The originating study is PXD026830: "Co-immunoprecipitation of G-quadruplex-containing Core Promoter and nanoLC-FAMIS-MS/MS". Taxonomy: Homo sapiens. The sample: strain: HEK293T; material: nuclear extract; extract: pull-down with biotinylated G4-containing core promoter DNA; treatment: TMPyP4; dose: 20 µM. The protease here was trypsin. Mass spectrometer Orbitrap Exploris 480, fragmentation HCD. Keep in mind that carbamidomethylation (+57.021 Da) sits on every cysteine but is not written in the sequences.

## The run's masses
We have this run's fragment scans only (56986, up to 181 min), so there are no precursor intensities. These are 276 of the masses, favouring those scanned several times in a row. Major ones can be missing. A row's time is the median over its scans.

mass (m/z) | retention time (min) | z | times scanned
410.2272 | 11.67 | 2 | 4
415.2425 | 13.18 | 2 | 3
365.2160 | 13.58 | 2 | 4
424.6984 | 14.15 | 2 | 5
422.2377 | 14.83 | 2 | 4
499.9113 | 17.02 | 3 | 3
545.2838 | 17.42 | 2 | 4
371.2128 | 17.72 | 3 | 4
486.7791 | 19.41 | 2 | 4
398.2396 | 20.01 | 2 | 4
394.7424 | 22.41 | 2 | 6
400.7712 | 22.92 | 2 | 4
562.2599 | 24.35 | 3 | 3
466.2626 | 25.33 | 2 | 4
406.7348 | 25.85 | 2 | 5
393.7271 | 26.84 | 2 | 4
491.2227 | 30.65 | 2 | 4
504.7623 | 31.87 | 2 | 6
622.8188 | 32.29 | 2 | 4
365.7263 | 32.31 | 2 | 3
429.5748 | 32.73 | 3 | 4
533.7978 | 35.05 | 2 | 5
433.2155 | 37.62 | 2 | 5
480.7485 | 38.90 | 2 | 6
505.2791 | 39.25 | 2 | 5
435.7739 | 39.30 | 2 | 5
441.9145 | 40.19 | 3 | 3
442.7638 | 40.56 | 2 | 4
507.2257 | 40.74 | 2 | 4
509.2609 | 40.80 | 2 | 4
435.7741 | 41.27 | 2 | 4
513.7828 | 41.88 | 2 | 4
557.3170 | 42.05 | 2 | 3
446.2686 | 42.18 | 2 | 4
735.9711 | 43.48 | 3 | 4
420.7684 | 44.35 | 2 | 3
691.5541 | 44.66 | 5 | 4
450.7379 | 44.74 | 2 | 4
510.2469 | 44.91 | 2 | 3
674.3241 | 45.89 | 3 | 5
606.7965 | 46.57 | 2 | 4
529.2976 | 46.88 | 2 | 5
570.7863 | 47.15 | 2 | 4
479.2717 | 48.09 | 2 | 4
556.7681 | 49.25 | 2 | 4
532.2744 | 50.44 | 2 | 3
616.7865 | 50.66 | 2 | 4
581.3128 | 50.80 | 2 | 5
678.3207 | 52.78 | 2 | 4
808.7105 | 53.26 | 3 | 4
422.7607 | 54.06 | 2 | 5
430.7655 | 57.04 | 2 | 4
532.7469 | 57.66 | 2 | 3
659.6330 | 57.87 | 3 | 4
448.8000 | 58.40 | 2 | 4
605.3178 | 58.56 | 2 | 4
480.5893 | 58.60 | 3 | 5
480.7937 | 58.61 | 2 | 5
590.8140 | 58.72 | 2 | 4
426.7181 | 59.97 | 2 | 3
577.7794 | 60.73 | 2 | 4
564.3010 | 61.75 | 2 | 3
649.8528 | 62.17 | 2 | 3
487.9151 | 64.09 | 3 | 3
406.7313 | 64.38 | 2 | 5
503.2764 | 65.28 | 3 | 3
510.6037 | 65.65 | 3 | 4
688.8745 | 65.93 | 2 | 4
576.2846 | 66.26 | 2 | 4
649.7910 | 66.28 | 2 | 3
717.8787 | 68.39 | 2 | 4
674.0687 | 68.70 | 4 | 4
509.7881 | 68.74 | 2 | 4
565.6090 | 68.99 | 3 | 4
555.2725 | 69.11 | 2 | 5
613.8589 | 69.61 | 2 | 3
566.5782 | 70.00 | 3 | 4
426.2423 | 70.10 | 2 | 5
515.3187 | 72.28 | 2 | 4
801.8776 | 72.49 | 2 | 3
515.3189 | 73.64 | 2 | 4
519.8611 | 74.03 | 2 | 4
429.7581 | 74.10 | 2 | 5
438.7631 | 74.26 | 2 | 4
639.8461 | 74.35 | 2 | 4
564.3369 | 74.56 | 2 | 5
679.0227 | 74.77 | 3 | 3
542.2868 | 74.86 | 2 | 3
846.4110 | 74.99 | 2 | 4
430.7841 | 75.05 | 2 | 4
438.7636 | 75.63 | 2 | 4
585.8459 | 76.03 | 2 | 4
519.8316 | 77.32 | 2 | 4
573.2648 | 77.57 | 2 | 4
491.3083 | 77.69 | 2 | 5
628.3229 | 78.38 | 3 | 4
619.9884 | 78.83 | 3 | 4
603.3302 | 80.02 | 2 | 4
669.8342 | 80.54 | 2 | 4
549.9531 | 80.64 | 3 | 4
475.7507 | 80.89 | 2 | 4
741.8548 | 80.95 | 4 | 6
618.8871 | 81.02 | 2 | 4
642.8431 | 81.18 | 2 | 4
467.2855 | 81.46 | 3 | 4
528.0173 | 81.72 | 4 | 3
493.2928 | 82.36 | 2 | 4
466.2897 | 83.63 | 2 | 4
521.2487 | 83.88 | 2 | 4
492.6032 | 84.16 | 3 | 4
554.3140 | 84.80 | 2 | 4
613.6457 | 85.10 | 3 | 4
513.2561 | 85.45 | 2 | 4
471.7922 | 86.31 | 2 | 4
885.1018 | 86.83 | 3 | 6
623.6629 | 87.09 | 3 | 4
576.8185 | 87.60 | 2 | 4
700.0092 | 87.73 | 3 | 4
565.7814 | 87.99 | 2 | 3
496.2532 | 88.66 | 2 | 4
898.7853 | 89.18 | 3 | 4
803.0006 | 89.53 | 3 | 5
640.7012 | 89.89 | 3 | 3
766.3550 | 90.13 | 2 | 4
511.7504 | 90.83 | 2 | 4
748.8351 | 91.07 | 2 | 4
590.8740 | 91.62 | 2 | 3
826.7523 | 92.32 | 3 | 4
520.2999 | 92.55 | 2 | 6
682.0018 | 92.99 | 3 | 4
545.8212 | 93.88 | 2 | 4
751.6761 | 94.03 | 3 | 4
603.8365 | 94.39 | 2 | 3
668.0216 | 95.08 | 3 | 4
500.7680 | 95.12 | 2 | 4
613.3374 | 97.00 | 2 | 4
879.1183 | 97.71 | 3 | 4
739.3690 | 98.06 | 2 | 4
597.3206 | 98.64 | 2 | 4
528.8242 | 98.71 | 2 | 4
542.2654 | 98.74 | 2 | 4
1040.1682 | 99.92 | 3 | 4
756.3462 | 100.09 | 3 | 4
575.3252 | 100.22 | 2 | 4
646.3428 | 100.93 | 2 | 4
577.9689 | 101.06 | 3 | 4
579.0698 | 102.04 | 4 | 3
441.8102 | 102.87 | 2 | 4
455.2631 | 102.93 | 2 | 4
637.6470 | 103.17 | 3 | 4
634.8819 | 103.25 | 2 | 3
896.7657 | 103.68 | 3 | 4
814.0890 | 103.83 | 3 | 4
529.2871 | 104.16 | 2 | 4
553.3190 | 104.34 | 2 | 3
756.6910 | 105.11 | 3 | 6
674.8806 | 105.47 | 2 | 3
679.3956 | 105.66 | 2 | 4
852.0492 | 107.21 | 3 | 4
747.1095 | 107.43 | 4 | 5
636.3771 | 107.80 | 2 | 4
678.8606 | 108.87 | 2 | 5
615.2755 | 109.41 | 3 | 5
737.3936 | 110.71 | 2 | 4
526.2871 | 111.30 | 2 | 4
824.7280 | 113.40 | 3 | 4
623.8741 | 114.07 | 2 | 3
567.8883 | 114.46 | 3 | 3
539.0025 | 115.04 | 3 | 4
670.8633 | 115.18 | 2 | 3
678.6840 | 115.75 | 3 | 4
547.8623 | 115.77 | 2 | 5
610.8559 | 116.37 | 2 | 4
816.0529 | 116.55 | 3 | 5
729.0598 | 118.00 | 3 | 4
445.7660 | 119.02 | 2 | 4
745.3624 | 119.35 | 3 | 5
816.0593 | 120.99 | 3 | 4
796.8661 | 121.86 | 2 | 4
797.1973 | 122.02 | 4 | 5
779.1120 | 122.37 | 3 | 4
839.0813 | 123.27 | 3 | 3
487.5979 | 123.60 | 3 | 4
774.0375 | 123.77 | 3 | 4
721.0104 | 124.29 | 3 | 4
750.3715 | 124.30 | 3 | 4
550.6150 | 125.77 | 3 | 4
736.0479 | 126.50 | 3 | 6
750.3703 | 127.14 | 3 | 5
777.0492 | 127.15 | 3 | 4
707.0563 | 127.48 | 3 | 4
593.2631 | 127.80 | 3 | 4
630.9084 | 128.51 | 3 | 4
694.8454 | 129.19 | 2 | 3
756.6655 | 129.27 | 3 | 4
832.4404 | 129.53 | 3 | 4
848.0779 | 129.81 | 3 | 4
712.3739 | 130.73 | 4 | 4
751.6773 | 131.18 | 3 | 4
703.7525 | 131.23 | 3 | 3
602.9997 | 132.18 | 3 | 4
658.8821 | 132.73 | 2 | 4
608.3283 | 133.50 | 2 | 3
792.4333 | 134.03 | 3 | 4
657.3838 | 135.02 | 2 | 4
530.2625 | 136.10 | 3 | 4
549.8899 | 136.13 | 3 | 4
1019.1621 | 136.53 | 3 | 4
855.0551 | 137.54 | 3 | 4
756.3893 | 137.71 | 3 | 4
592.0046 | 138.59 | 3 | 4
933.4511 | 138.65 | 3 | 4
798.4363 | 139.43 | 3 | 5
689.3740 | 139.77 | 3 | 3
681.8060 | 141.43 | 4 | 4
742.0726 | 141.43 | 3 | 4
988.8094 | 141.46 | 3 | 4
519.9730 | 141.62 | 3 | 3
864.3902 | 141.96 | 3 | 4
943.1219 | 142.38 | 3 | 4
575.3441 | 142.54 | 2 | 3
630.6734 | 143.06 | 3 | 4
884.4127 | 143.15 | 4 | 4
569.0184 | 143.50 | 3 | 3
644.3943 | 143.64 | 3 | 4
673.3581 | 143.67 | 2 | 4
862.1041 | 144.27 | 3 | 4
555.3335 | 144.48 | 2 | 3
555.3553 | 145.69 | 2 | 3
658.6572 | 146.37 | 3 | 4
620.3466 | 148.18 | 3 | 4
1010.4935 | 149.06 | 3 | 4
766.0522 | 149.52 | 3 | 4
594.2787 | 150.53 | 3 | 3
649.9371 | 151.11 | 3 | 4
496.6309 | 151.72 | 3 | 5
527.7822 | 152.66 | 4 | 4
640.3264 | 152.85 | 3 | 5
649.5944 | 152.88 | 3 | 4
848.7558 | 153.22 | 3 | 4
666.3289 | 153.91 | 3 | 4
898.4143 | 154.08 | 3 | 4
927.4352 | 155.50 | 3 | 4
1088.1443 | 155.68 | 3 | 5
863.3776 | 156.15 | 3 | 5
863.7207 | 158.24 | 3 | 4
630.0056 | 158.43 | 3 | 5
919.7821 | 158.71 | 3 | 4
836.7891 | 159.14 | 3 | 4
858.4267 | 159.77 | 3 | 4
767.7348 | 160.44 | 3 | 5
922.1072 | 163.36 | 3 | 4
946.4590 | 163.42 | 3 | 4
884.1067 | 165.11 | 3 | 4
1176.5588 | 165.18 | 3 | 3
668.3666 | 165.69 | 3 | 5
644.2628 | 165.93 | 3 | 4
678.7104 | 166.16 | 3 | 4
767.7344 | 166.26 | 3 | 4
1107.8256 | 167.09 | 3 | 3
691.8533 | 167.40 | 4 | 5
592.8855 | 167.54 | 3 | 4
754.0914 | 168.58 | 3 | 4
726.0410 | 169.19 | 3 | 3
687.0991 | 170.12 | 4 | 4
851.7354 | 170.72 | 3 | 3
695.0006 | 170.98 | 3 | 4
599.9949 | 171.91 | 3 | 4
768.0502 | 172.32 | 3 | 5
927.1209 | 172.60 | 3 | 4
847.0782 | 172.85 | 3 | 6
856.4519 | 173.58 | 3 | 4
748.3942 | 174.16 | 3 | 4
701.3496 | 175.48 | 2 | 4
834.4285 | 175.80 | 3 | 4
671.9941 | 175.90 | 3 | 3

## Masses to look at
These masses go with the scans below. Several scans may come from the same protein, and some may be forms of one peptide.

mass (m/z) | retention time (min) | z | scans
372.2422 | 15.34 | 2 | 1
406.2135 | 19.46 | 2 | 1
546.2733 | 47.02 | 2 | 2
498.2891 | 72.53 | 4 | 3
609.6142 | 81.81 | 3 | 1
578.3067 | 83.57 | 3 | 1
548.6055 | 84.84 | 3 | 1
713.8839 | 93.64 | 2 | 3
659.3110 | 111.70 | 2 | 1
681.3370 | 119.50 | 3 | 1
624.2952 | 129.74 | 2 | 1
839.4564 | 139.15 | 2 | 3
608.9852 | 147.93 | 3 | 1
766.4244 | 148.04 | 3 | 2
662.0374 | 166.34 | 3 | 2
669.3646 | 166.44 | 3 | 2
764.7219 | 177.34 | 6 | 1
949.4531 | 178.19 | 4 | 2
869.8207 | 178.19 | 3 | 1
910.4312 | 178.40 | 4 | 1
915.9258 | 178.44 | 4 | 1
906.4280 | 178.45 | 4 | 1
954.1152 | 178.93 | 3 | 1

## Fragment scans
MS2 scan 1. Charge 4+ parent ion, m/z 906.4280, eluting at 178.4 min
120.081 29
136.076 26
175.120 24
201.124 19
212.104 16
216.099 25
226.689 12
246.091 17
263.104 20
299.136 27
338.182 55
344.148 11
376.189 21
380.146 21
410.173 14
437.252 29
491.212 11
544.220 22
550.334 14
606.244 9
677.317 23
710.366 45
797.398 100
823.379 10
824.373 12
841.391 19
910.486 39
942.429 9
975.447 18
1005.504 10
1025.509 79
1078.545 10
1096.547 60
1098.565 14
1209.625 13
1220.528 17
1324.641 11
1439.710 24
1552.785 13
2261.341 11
Assignments:
120.081 → imm F
136.076 → imm Y
175.120 → y(1)
201.124 → int SI
212.104 → int NP
216.099 → int SQ
246.091 → b(2)
263.104 → int FD
299.136 → int PNS
338.182 → y(2)
344.148 → int IDD
376.189 → int LFD
380.146 → int TYD
410.173 → int FDF
437.252 → y(3)
491.212 → int DFID
544.220 → b(5)
550.334 → y(4)
677.317 → int PSITYD
710.366 → y(5)
797.398 → y(6)
823.379 → b(8)-18
841.391 → b(8)
910.486 → y(7)
942.429 → b(9)
1025.509 → y(8)
1078.545 → y(9)-18
1096.547 → y(9)
1209.625 → y(10)
1220.528 → b(11)
1552.785 → y(13)
Candidate: MNPNSPSITYDISQLFDFIDDLADLSCLVYR
Confidence: 99%
Protein: Enhancer of rudimentary homolog (ERH, P84090)

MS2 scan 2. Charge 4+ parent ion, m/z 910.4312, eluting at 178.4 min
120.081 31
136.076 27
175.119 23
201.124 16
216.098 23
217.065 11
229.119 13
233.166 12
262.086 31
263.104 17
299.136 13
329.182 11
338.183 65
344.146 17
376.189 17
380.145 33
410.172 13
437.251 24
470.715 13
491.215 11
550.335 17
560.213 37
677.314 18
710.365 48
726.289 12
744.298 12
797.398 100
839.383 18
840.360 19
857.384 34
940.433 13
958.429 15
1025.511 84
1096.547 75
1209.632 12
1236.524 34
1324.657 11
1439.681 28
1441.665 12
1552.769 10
Relative to scan 1, this peptide measures about 16.01 Da heavier. The peaks in common include scan 1's y(3), y(4), y(5), y(6), y(8), y(9), y(10) and y(13). Moved by the same mass: scan 1's b(8) to 857.384, b(9) to 958.429, b(11) to 1236.524.
Assignments:
120.081 → imm F
136.076 → imm Y
175.119 → y(1)
201.124 → int SI
216.098 → int SQ
229.119 → int DI
262.086 → b(2)
263.104 → int FD
299.136 → int PNS
329.182 → int ISQ
338.183 → y(2)
344.146 → int IDD
376.189 → int LFD
380.145 → int TYD
410.172 → int FDF
437.251 → y(3)
491.215 → int DFID
550.335 → y(4)
560.213 → b(5)
677.314 → int PSITYD
710.365 → y(5)
726.289 → b(7)-18
744.298 → b(7)
797.398 → y(6)
840.360 → b(8)-17
857.384 → b(8)
958.429 → b(9)
1025.511 → y(8)
1096.547 → y(9)
1209.632 → y(10)
1236.524 → b(11)
1324.657 → y(11)
1439.681 → y(12)
1552.769 → y(13)
Candidate: M(ox)NPNSPSITYDISQLFDFIDDLADLSCLVYR
Confidence: 99%
Protein: Enhancer of rudimentary homolog (ERH, P84090)

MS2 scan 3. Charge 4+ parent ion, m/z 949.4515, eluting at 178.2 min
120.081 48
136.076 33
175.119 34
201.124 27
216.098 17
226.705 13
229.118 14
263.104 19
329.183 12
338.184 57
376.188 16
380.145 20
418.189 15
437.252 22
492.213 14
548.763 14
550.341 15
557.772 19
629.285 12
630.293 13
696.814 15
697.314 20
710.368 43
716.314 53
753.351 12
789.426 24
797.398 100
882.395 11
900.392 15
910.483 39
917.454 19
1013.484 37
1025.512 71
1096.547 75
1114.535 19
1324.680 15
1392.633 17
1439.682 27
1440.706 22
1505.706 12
Compared with scan 2, the neutral mass is about 156.08 Da heavier. Shared peaks include scan 2's y(3), y(4), y(5), y(6), y(8), y(9), y(11) and y(12). Shifted by that mass: that scan's b(7) to 900.392 (b(8) here), b(8) to 1013.484 (b(9) here), b(9) to 1114.535 (b(10) here), b(11) to 1392.633 (b(12) here).
Assignments:
120.081 → imm F
136.076 → imm Y
175.119 → y(1)
201.124 → int SI
216.098 → int SQ
229.118 → int DI
263.104 → int FD
329.183 → int ISQ
338.184 → y(2)
376.188 → int LFD
380.145 → int TYD
418.189 → b(3)
437.252 → y(3)
548.763 → b(10)-18^2
550.341 → y(4)
557.772 → b(10)^2
629.285 → b(5)
630.293 → b(11)-18^2
696.814 → b(12)^2
697.314 → b(12)^2 isotope
710.368 → y(5)
716.314 → b(6)
753.351 → b(13)^2
797.398 → y(6)
882.395 → b(8)-18
900.392 → b(8)
910.483 → y(7)
917.454 → b(16)^2
1013.484 → b(9)
1025.512 → y(8)
1096.547 → y(9)
1114.535 → b(10)
1324.680 → y(11)
1392.633 → b(12)
1439.682 → y(12)
1505.706 → b(13)
Candidate: RM(ox)NPNSPSITYDISQLFDFIDDLADLSCLVYR
Confidence: 90%
Protein: Enhancer of rudimentary homolog (ERH, P84090)

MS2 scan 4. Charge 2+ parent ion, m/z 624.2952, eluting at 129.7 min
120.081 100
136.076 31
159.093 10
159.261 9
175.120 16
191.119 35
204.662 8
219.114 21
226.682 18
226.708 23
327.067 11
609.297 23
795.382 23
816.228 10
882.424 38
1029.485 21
Assignments:
120.081 → imm F
159.093 → imm W
175.120 → y(1)
191.119 → a(2)
219.114 → b(2)
609.297 → y(5)
795.382 → y(6)
1029.485 → y(8)
Candidate: AFFSWAEFSR
Confidence: 99%
Protein: Uncharacterized protein ZSWIM9 (ZSWIM9, Q86XI8)

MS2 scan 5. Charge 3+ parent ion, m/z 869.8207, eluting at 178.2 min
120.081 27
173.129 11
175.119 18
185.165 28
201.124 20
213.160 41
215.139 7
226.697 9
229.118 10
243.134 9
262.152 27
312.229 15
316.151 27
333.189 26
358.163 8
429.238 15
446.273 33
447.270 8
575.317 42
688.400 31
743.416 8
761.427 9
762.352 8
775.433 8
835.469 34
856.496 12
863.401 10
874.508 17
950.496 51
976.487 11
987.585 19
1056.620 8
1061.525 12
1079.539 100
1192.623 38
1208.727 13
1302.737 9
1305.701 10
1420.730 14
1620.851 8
Assignments:
120.081 → imm F
173.129 → int SL-28
175.119 → y(1)
185.165 → a(2)
201.124 → int SL
213.160 → b(2)
215.139 → int IE-28
229.118 → int LD
243.134 → int IE
262.152 → y(2)
312.229 → b(3)
316.151 → int SLD
333.189 → y(3)
358.163 → int IED
429.238 → int ISLD
446.273 → y(4)
575.317 → y(5)
688.400 → y(6)
743.416 → b(7)-18
761.427 → b(7)
835.469 → y(7)
856.496 → b(8)-18
874.508 → b(8)
950.496 → y(8)
987.585 → b(9)
1056.620 → b(10)-18
1061.525 → y(9)-18
1079.539 → y(9)
1192.623 → y(10)
1302.737 → b(12)
1305.701 → y(11)
1420.730 → y(12)
1620.851 → y(14)
Candidate: VLVFSQSLISLDLIEDFLELASR
Confidence: 90%
Protein: Transcriptional regulator ATRX (ATRX, P46100)

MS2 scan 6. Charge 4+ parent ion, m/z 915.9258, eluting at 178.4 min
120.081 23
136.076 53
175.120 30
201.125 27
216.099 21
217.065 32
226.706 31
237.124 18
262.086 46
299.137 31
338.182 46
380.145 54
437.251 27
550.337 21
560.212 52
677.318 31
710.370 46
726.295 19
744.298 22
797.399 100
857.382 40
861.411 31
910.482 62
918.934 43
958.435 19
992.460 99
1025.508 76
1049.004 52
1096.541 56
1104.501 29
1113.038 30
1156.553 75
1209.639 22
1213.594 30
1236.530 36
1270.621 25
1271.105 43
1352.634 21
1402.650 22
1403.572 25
Relative to scan 2, this peptide measures about 21.98 Da heavier. Recurring here: that scan's y(2), y(3), y(4), y(5), y(6), y(8), y(9) and y(10).
Assignments:
120.081 → imm F
136.076 → imm Y
175.120 → y(1)
201.125 → int SI
216.099 → int SQ
262.086 → b(2)
299.137 → int PNS
338.182 → y(2)
380.145 → int TYD
437.251 → y(3)
550.337 → y(4)
560.212 → b(5)
677.318 → int PSITYD
710.370 → y(5)
726.295 → b(7)-18
744.298 → b(7)
797.399 → y(6)
857.382 → b(8)
861.411 → y(14)^2
910.482 → y(7)
918.934 → y(15)^2
958.435 → b(9)
992.460 → y(16)^2
1025.508 → y(8)
1049.004 → y(17)^2
1096.541 → y(9)
1104.501 → y(18)-17^2
1113.038 → y(18)^2
1156.553 → y(19)^2
1209.639 → y(10)
1236.530 → b(11)
1270.621 → y(21)^2
1402.650 → y(23)^2
Candidate: M(ox)NPNSPSITYDISQLFDFIDDLADLSCLVYR with a sodium ion in place of a proton (+21.982 Da) (unlocalised)
Confidence: 90%
Protein: Enhancer of rudimentary homolog (ERH, P84090)

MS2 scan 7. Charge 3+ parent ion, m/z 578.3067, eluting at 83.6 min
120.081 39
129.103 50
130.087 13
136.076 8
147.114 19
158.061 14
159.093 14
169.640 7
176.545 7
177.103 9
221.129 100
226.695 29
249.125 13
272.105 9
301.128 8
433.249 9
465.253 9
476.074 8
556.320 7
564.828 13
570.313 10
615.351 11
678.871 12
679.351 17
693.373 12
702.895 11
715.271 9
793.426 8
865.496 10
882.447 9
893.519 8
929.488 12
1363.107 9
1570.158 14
Assignments:
120.081 → imm F
129.103 → y(1)-18
130.087 → y(1)-17
147.114 → y(1)
221.129 → a(2)
249.125 → b(2)
433.249 → y(8)-64^2
465.253 → y(8)^2
615.351 → y(6)-64
678.871 → y(12)^2
679.351 → y(6)
865.496 → y(8)-64
929.488 → y(8)
Candidate: TFQNSLIHLGLNTM(ox)K
Confidence: 90%
Protein: ATPase family gene 2 protein homolog A (AFG2A, Q8NB90)

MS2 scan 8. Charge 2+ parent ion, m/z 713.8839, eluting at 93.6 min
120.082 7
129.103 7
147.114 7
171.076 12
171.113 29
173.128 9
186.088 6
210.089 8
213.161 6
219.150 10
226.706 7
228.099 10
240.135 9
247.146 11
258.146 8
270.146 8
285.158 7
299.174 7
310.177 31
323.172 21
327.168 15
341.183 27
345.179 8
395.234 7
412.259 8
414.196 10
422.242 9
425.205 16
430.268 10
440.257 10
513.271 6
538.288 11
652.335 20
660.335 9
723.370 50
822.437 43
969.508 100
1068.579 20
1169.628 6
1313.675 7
Assignments:
120.082 → imm F
129.103 → y(1)-18
147.114 → y(1)
171.113 → b(2)
186.088 → int AN
219.150 → int VF-28
240.135 → b(3)-18
247.146 → int VF
258.146 → b(3)
285.158 → int VAN
299.174 → int ANL
310.177 → y(2)
341.183 → b(4)-18
345.179 → int GSTV
425.205 → y(3)
440.257 → b(5)-18
538.288 → y(4)
652.335 → y(5)
723.370 → y(6)
822.437 → y(7)
969.508 → y(8)
1068.579 → y(9)
1169.628 → y(10)
1313.675 → y(12)
Candidate: LGSTVFVANLDYK
Confidence: 99%
Protein: Heterogeneous nuclear ribonucleoprotein M (HNRNPM, P52272)

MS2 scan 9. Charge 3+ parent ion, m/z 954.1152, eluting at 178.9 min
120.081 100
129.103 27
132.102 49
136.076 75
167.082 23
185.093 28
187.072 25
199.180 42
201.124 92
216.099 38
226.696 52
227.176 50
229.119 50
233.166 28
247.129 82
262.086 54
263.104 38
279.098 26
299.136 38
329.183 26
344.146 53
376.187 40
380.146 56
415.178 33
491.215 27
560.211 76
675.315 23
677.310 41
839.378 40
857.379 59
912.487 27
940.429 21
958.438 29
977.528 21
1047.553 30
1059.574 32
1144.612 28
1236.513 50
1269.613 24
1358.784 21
Relative to scan 2, the neutral mass is about 778.37 Da lighter. Recurring here: that scan's b(2), b(5), b(8), b(9) and b(11).
Assignments:
120.081 → imm F
132.102 → y(1)
136.076 → imm Y
167.082 → int SP-18
185.093 → int SP
187.072 → int AD
201.124 → int SI
216.099 → int SQ
229.119 → y(2)-18
247.129 → y(2)
262.086 → b(2)
263.104 → int FD
279.098 → int YD
299.136 → int PNS
329.183 → int ISQ
344.146 → int IDD
376.187 → int LFD
380.146 → int TYD
491.215 → int DFID
560.211 → b(5)
839.378 → b(8)-18
857.379 → b(8)
940.429 → b(9)-18
958.438 → b(9)
1236.513 → b(11)
Candidate: M(ox)NPNSPSITYDISQLFDFIDDLADL
Confidence: 90%
Protein: Enhancer of rudimentary homolog (ERH, P84090)

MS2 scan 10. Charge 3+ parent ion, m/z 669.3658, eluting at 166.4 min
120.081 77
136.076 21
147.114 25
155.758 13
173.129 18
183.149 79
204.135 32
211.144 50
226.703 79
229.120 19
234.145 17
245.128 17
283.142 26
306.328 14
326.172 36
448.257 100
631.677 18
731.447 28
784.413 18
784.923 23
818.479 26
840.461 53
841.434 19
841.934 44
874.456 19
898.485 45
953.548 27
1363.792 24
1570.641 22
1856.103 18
Assignments:
120.081 → imm F
147.114 → y(1)
183.149 → a(2)
204.135 → y(2)
211.144 → b(2)
229.120 → int ID
245.128 → int PF
326.172 → int PID
448.257 → y(4)
631.677 → y(18)^3
731.447 → y(7)
784.413 → y(15)^2
818.479 → y(8)
841.934 → y(16)^2
898.485 → y(17)^2
Candidate: LPIDVTEGEVISLGLPFGK plus a sodium ion in place of a proton (+21.982 Da), site not determined
Confidence: 40%
Protein: Polypyrimidine tract-binding protein 1 (PTBP1, P26599), if the peptide is right

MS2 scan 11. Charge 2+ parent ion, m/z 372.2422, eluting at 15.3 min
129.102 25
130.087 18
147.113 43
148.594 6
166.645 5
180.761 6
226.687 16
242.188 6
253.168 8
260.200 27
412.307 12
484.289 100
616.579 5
Assignments:
129.102 → y(1)-18
130.087 → y(1)-17
147.113 → y(1)
242.188 → y(2)-18
260.200 → y(2)
484.289 → b(5)
Candidate: KVANALK
Confidence: 85%
Protein: Arylsulfatase F (ARSF, P54793)

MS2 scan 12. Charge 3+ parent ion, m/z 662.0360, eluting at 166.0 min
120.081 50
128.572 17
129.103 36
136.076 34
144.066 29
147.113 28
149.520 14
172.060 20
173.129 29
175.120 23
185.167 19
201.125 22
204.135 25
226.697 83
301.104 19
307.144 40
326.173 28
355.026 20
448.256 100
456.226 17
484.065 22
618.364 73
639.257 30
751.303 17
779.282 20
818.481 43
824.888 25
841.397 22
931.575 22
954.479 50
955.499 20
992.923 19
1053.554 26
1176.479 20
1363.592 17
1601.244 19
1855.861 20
Assignments:
120.081 → imm F
129.103 → y(1)-18
147.113 → y(1)
204.135 → y(2)
326.173 → int PID
448.256 → y(4)
618.364 → y(6)
818.481 → y(8)
931.575 → y(9)
954.479 → b(9)
1053.554 → b(10)
Candidate: LPIDVTEGEVISLGLPFGK
Confidence: 90%
Protein: Polypyrimidine tract-binding protein 1 (PTBP1, P26599)

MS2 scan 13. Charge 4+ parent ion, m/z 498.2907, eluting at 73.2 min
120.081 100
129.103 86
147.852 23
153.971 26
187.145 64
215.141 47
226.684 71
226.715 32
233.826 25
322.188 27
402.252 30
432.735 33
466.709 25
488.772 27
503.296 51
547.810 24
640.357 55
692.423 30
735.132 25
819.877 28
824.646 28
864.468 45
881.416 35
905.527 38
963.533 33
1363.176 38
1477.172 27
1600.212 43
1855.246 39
Assignments: none made
Candidate: none found

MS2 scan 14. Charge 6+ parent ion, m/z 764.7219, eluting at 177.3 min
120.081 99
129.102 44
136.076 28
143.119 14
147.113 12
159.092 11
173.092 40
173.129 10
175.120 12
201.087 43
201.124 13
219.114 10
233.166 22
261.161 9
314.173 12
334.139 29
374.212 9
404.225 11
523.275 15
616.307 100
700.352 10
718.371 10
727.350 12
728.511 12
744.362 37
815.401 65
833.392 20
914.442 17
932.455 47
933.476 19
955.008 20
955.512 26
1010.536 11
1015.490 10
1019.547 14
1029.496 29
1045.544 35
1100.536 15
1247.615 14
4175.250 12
Assignments:
120.081 → imm F
129.102 → y(1)-18
136.076 → imm Y
147.113 → y(1)
159.092 → imm W
173.092 → a(2)
201.087 → b(2)
314.173 → b(3)
728.511 → y(6)
955.008 → y(17)^2
955.512 → y(17)^2 isotope
Candidate: AELFAQSCCALESWLESLQAQLHSDDYGKDLTSVNILLKK isolated at M+2
Confidence: 55%
Protein: Spectrin beta chain, non-erythrocytic 2 (SPTBN2, O15020), if the peptide is right

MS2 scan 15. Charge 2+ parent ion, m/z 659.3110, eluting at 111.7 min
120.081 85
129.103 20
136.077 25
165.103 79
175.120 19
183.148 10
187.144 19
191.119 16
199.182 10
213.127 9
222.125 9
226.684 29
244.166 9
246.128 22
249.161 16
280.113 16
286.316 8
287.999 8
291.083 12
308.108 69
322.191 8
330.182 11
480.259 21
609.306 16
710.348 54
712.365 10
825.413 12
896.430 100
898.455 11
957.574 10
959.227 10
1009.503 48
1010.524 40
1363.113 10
Assignments: none made
Candidate: unassigned

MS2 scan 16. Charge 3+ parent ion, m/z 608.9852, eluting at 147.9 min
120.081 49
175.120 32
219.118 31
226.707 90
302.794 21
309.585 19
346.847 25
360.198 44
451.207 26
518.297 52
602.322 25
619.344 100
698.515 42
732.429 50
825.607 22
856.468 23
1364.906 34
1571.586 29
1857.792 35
Assignments:
120.081 → imm F
175.120 → y(1)
219.118 → a(2)
360.198 → b(3)
518.297 → y(4)
602.322 → b(5)
619.344 → y(5)
732.429 → y(6)
Candidate: M(ox)VLLESEQFLTELTR
Confidence: 90%
Protein: Signal recognition particle 14 kDa protein (SRP14, P37108)

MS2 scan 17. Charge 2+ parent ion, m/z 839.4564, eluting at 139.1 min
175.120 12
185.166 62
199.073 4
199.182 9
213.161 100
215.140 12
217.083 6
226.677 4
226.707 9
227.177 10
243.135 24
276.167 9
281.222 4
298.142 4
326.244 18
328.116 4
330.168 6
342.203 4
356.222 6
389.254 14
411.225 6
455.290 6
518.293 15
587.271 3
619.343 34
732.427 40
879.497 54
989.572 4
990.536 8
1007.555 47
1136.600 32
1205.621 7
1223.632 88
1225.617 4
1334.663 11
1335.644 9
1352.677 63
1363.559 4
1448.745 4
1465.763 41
Compared with scan 16, this peptide measures about 147.04 Da lighter. Shared peaks include scan 16's y(1), y(4), y(5) and y(6). Moved by the same mass: scan 16's b(3) to 213.161 (b(2) here), b(5) to 455.290 (b(4) here).
Assignments:
175.120 → y(1)
185.166 → a(2)
199.073 → int ES-18
199.182 → int LL-28
213.161 → b(2)
215.140 → int LT
217.083 → int ES
227.177 → int LL
243.135 → int LE
276.167 → y(2)
326.244 → b(3)
330.168 → int LES
356.222 → int LLE
389.254 → y(3)
455.290 → b(4)
518.293 → y(4)
619.343 → y(5)
732.427 → y(6)
879.497 → y(7)
990.536 → y(8)-17
1007.555 → y(8)
1136.600 → y(9)
1205.621 → y(10)-18
1223.632 → y(10)
1334.663 → y(11)-18
1335.644 → y(11)-17
1352.677 → y(11)
1448.745 → y(12)-17
1465.763 → y(12)
Candidate: VLLESEQFLTELTR
Confidence: 99%
Protein: Signal recognition particle 14 kDa protein (SRP14, P37108)

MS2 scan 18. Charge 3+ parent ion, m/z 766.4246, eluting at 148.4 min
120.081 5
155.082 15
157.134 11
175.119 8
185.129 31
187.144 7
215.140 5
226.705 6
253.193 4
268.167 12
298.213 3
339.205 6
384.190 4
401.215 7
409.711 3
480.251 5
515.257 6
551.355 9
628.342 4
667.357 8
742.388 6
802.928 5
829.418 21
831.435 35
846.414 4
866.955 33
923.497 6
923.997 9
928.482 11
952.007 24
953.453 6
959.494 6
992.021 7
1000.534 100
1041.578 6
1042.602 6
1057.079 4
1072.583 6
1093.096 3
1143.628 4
Assignments: none made
Candidate: no peptide assigned

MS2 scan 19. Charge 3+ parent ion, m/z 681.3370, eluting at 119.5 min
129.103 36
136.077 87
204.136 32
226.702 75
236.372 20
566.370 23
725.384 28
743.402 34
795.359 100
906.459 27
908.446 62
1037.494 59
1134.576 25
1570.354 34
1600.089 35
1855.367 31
Assignments:
129.103 → y(1)-18
136.077 → imm Y
204.136 → y(2)
725.384 → b(7)-18
743.402 → b(7)
795.359 → y(7)
906.459 → b(8)
908.446 → y(8)
1037.494 → y(9)
1134.576 → b(10)
Candidate: EKVGEVTYVELLM(diox)DAEGK
Confidence: 40%
Protein: Heterogeneous nuclear ribonucleoprotein M (HNRNPM, P52272), if the peptide is right

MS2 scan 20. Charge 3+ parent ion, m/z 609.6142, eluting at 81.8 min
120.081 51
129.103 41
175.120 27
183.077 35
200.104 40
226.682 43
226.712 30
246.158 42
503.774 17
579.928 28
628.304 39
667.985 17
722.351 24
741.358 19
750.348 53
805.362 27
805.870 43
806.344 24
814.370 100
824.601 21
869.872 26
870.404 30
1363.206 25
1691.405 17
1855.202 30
Assignments:
120.081 → imm F
175.120 → y(1)
183.077 → b(2)-17
200.104 → b(2)
246.158 → y(2)
628.304 → y(11)^2
750.348 → y(13)^2
805.362 → y(14)-18^2
805.870 → y(14)-17^2
814.370 → y(14)^2
869.872 → y(15)-17^2
Candidate: AQQEDALAQQAFEEAR with a sodium ion in place of a proton (+21.982 Da); the site is not settled
Confidence: 40%
Protein: Core-binding factor subunit beta (CBFB, Q13951), if the peptide is right

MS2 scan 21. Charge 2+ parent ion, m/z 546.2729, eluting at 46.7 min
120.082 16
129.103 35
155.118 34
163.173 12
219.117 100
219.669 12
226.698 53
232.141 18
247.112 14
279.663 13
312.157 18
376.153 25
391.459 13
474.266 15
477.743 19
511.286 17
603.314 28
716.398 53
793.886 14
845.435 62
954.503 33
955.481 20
Assignments:
219.117 → a(2)
232.141 → y(2)
247.112 → b(2)
312.157 → b(3)-64
376.153 → b(3)
474.266 → y(4)
603.314 → y(5)
716.398 → y(6)
845.435 → y(7)
Candidate: M(ox)VEIEIEGR
Confidence: 99%
Protein: Bromodomain-containing protein 1 (BRD1, O95696)

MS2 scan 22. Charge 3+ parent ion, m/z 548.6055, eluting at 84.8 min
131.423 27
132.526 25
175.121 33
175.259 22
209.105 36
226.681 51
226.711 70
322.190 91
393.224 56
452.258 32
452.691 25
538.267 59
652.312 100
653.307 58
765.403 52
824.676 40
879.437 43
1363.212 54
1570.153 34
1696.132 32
Assignments:
175.121 → y(1)
209.105 → b(2)
322.190 → b(3)
393.224 → b(4)
538.267 → y(4)
652.312 → y(5)
653.307 → b(12)-17^2
765.403 → y(6)
879.437 → b(8)
Candidate: AHLALEEDLNSEFR
Confidence: 99%
Protein: Transcriptional regulator ATRX (ATRX, P46100)

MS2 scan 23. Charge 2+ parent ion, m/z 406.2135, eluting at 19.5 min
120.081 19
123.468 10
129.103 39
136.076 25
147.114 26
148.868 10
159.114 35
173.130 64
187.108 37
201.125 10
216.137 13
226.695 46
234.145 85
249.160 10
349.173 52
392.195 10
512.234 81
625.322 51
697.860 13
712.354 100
Assignments:
129.103 → y(1)-18
136.076 → imm Y
147.114 → y(1)
159.114 → a(2)
173.130 → int SI-28
187.108 → b(2)
201.125 → int SI
216.137 → y(2)-18
234.145 → y(2)
349.173 → y(3)
512.234 → y(4)
625.322 → y(5)
712.354 → y(6)
Candidate: VSIYDSK
Confidence: 99%
Protein: Double-stranded RNA-specific adenosine deaminase (ADAR, P55265)

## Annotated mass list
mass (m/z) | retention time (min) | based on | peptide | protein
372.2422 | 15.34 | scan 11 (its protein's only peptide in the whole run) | KVANALK | ARSF (rests on one peptide)
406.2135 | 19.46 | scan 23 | VSIYDSK | ADAR
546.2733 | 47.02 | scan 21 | M(ox)VEIEIEGR | BRD1
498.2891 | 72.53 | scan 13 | unassigned | -
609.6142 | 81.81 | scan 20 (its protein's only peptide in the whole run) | AQQEDALAQQAFEEAR, carrying a sodium ion in place of a proton (+21.982 Da) at an undetermined site (only a guess) | CBFB, if the peptide is right (rests on one peptide)
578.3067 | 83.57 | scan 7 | TFQNSLIHLGLNTM(ox)K | AFG2A
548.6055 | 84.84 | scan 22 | AHLALEEDLNSEFR | ATRX
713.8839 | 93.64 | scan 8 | LGSTVFVANLDYK | HNRNPM
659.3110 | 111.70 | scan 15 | unassigned | -
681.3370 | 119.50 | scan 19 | EKVGEVTYVELLM(diox)DAEGK (only a guess) | HNRNPM, if the peptide is right
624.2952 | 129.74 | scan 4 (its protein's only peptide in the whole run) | AFFSWAEFSR | ZSWIM9 (rests on one peptide)
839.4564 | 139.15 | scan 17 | VLLESEQFLTELTR | SRP14
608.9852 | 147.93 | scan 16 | M(ox)VLLESEQFLTELTR | SRP14
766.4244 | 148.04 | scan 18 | unassigned | -
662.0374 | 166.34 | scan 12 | LPIDVTEGEVISLGLPFGK | PTBP1
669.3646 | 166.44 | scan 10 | LPIDVTEGEVISLGLPFGK, carrying a sodium ion in place of a proton (+21.982 Da) at an undetermined site (only a guess) | PTBP1, if the peptide is right
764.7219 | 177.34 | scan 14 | AELFAQSCCALESWLESLQAQLHSDDYGKDLTSVNILLKK isolated at M+2 (uncertain) | SPTBN2, if the peptide is right
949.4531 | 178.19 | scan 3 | RM(ox)NPNSPSITYDISQLFDFIDDLADLSCLVYR | ERH
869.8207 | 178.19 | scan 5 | VLVFSQSLISLDLIEDFLELASR | ATRX
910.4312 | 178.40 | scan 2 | M(ox)NPNSPSITYDISQLFDFIDDLADLSCLVYR | ERH
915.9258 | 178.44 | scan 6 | M(ox)NPNSPSITYDISQLFDFIDDLADLSCLVYR with a sodium ion in place of a proton (+21.982 Da); the site is not settled | ERH
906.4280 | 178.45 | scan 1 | MNPNSPSITYDISQLFDFIDDLADLSCLVYR | ERH
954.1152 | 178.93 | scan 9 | M(ox)NPNSPSITYDISQLFDFIDDLADL | ERH

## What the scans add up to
- Scans 1, 2, 3, 6 and 9: 3 peptides of Enhancer of rudimentary homolog (ERH, P84090). These scans cover residues 42-73 of its 104 residues.
- Scans 5 and 22: 2 peptides of Transcriptional regulator ATRX (ATRX, P46100). These scans cover residues 405-418 and 2037-2059 of its 2492 residues.
- Scans 16 and 17: 2 peptides of Signal recognition particle 14 kDa protein (SRP14, P37108). These scans cover residues 1-15 of its 136 residues.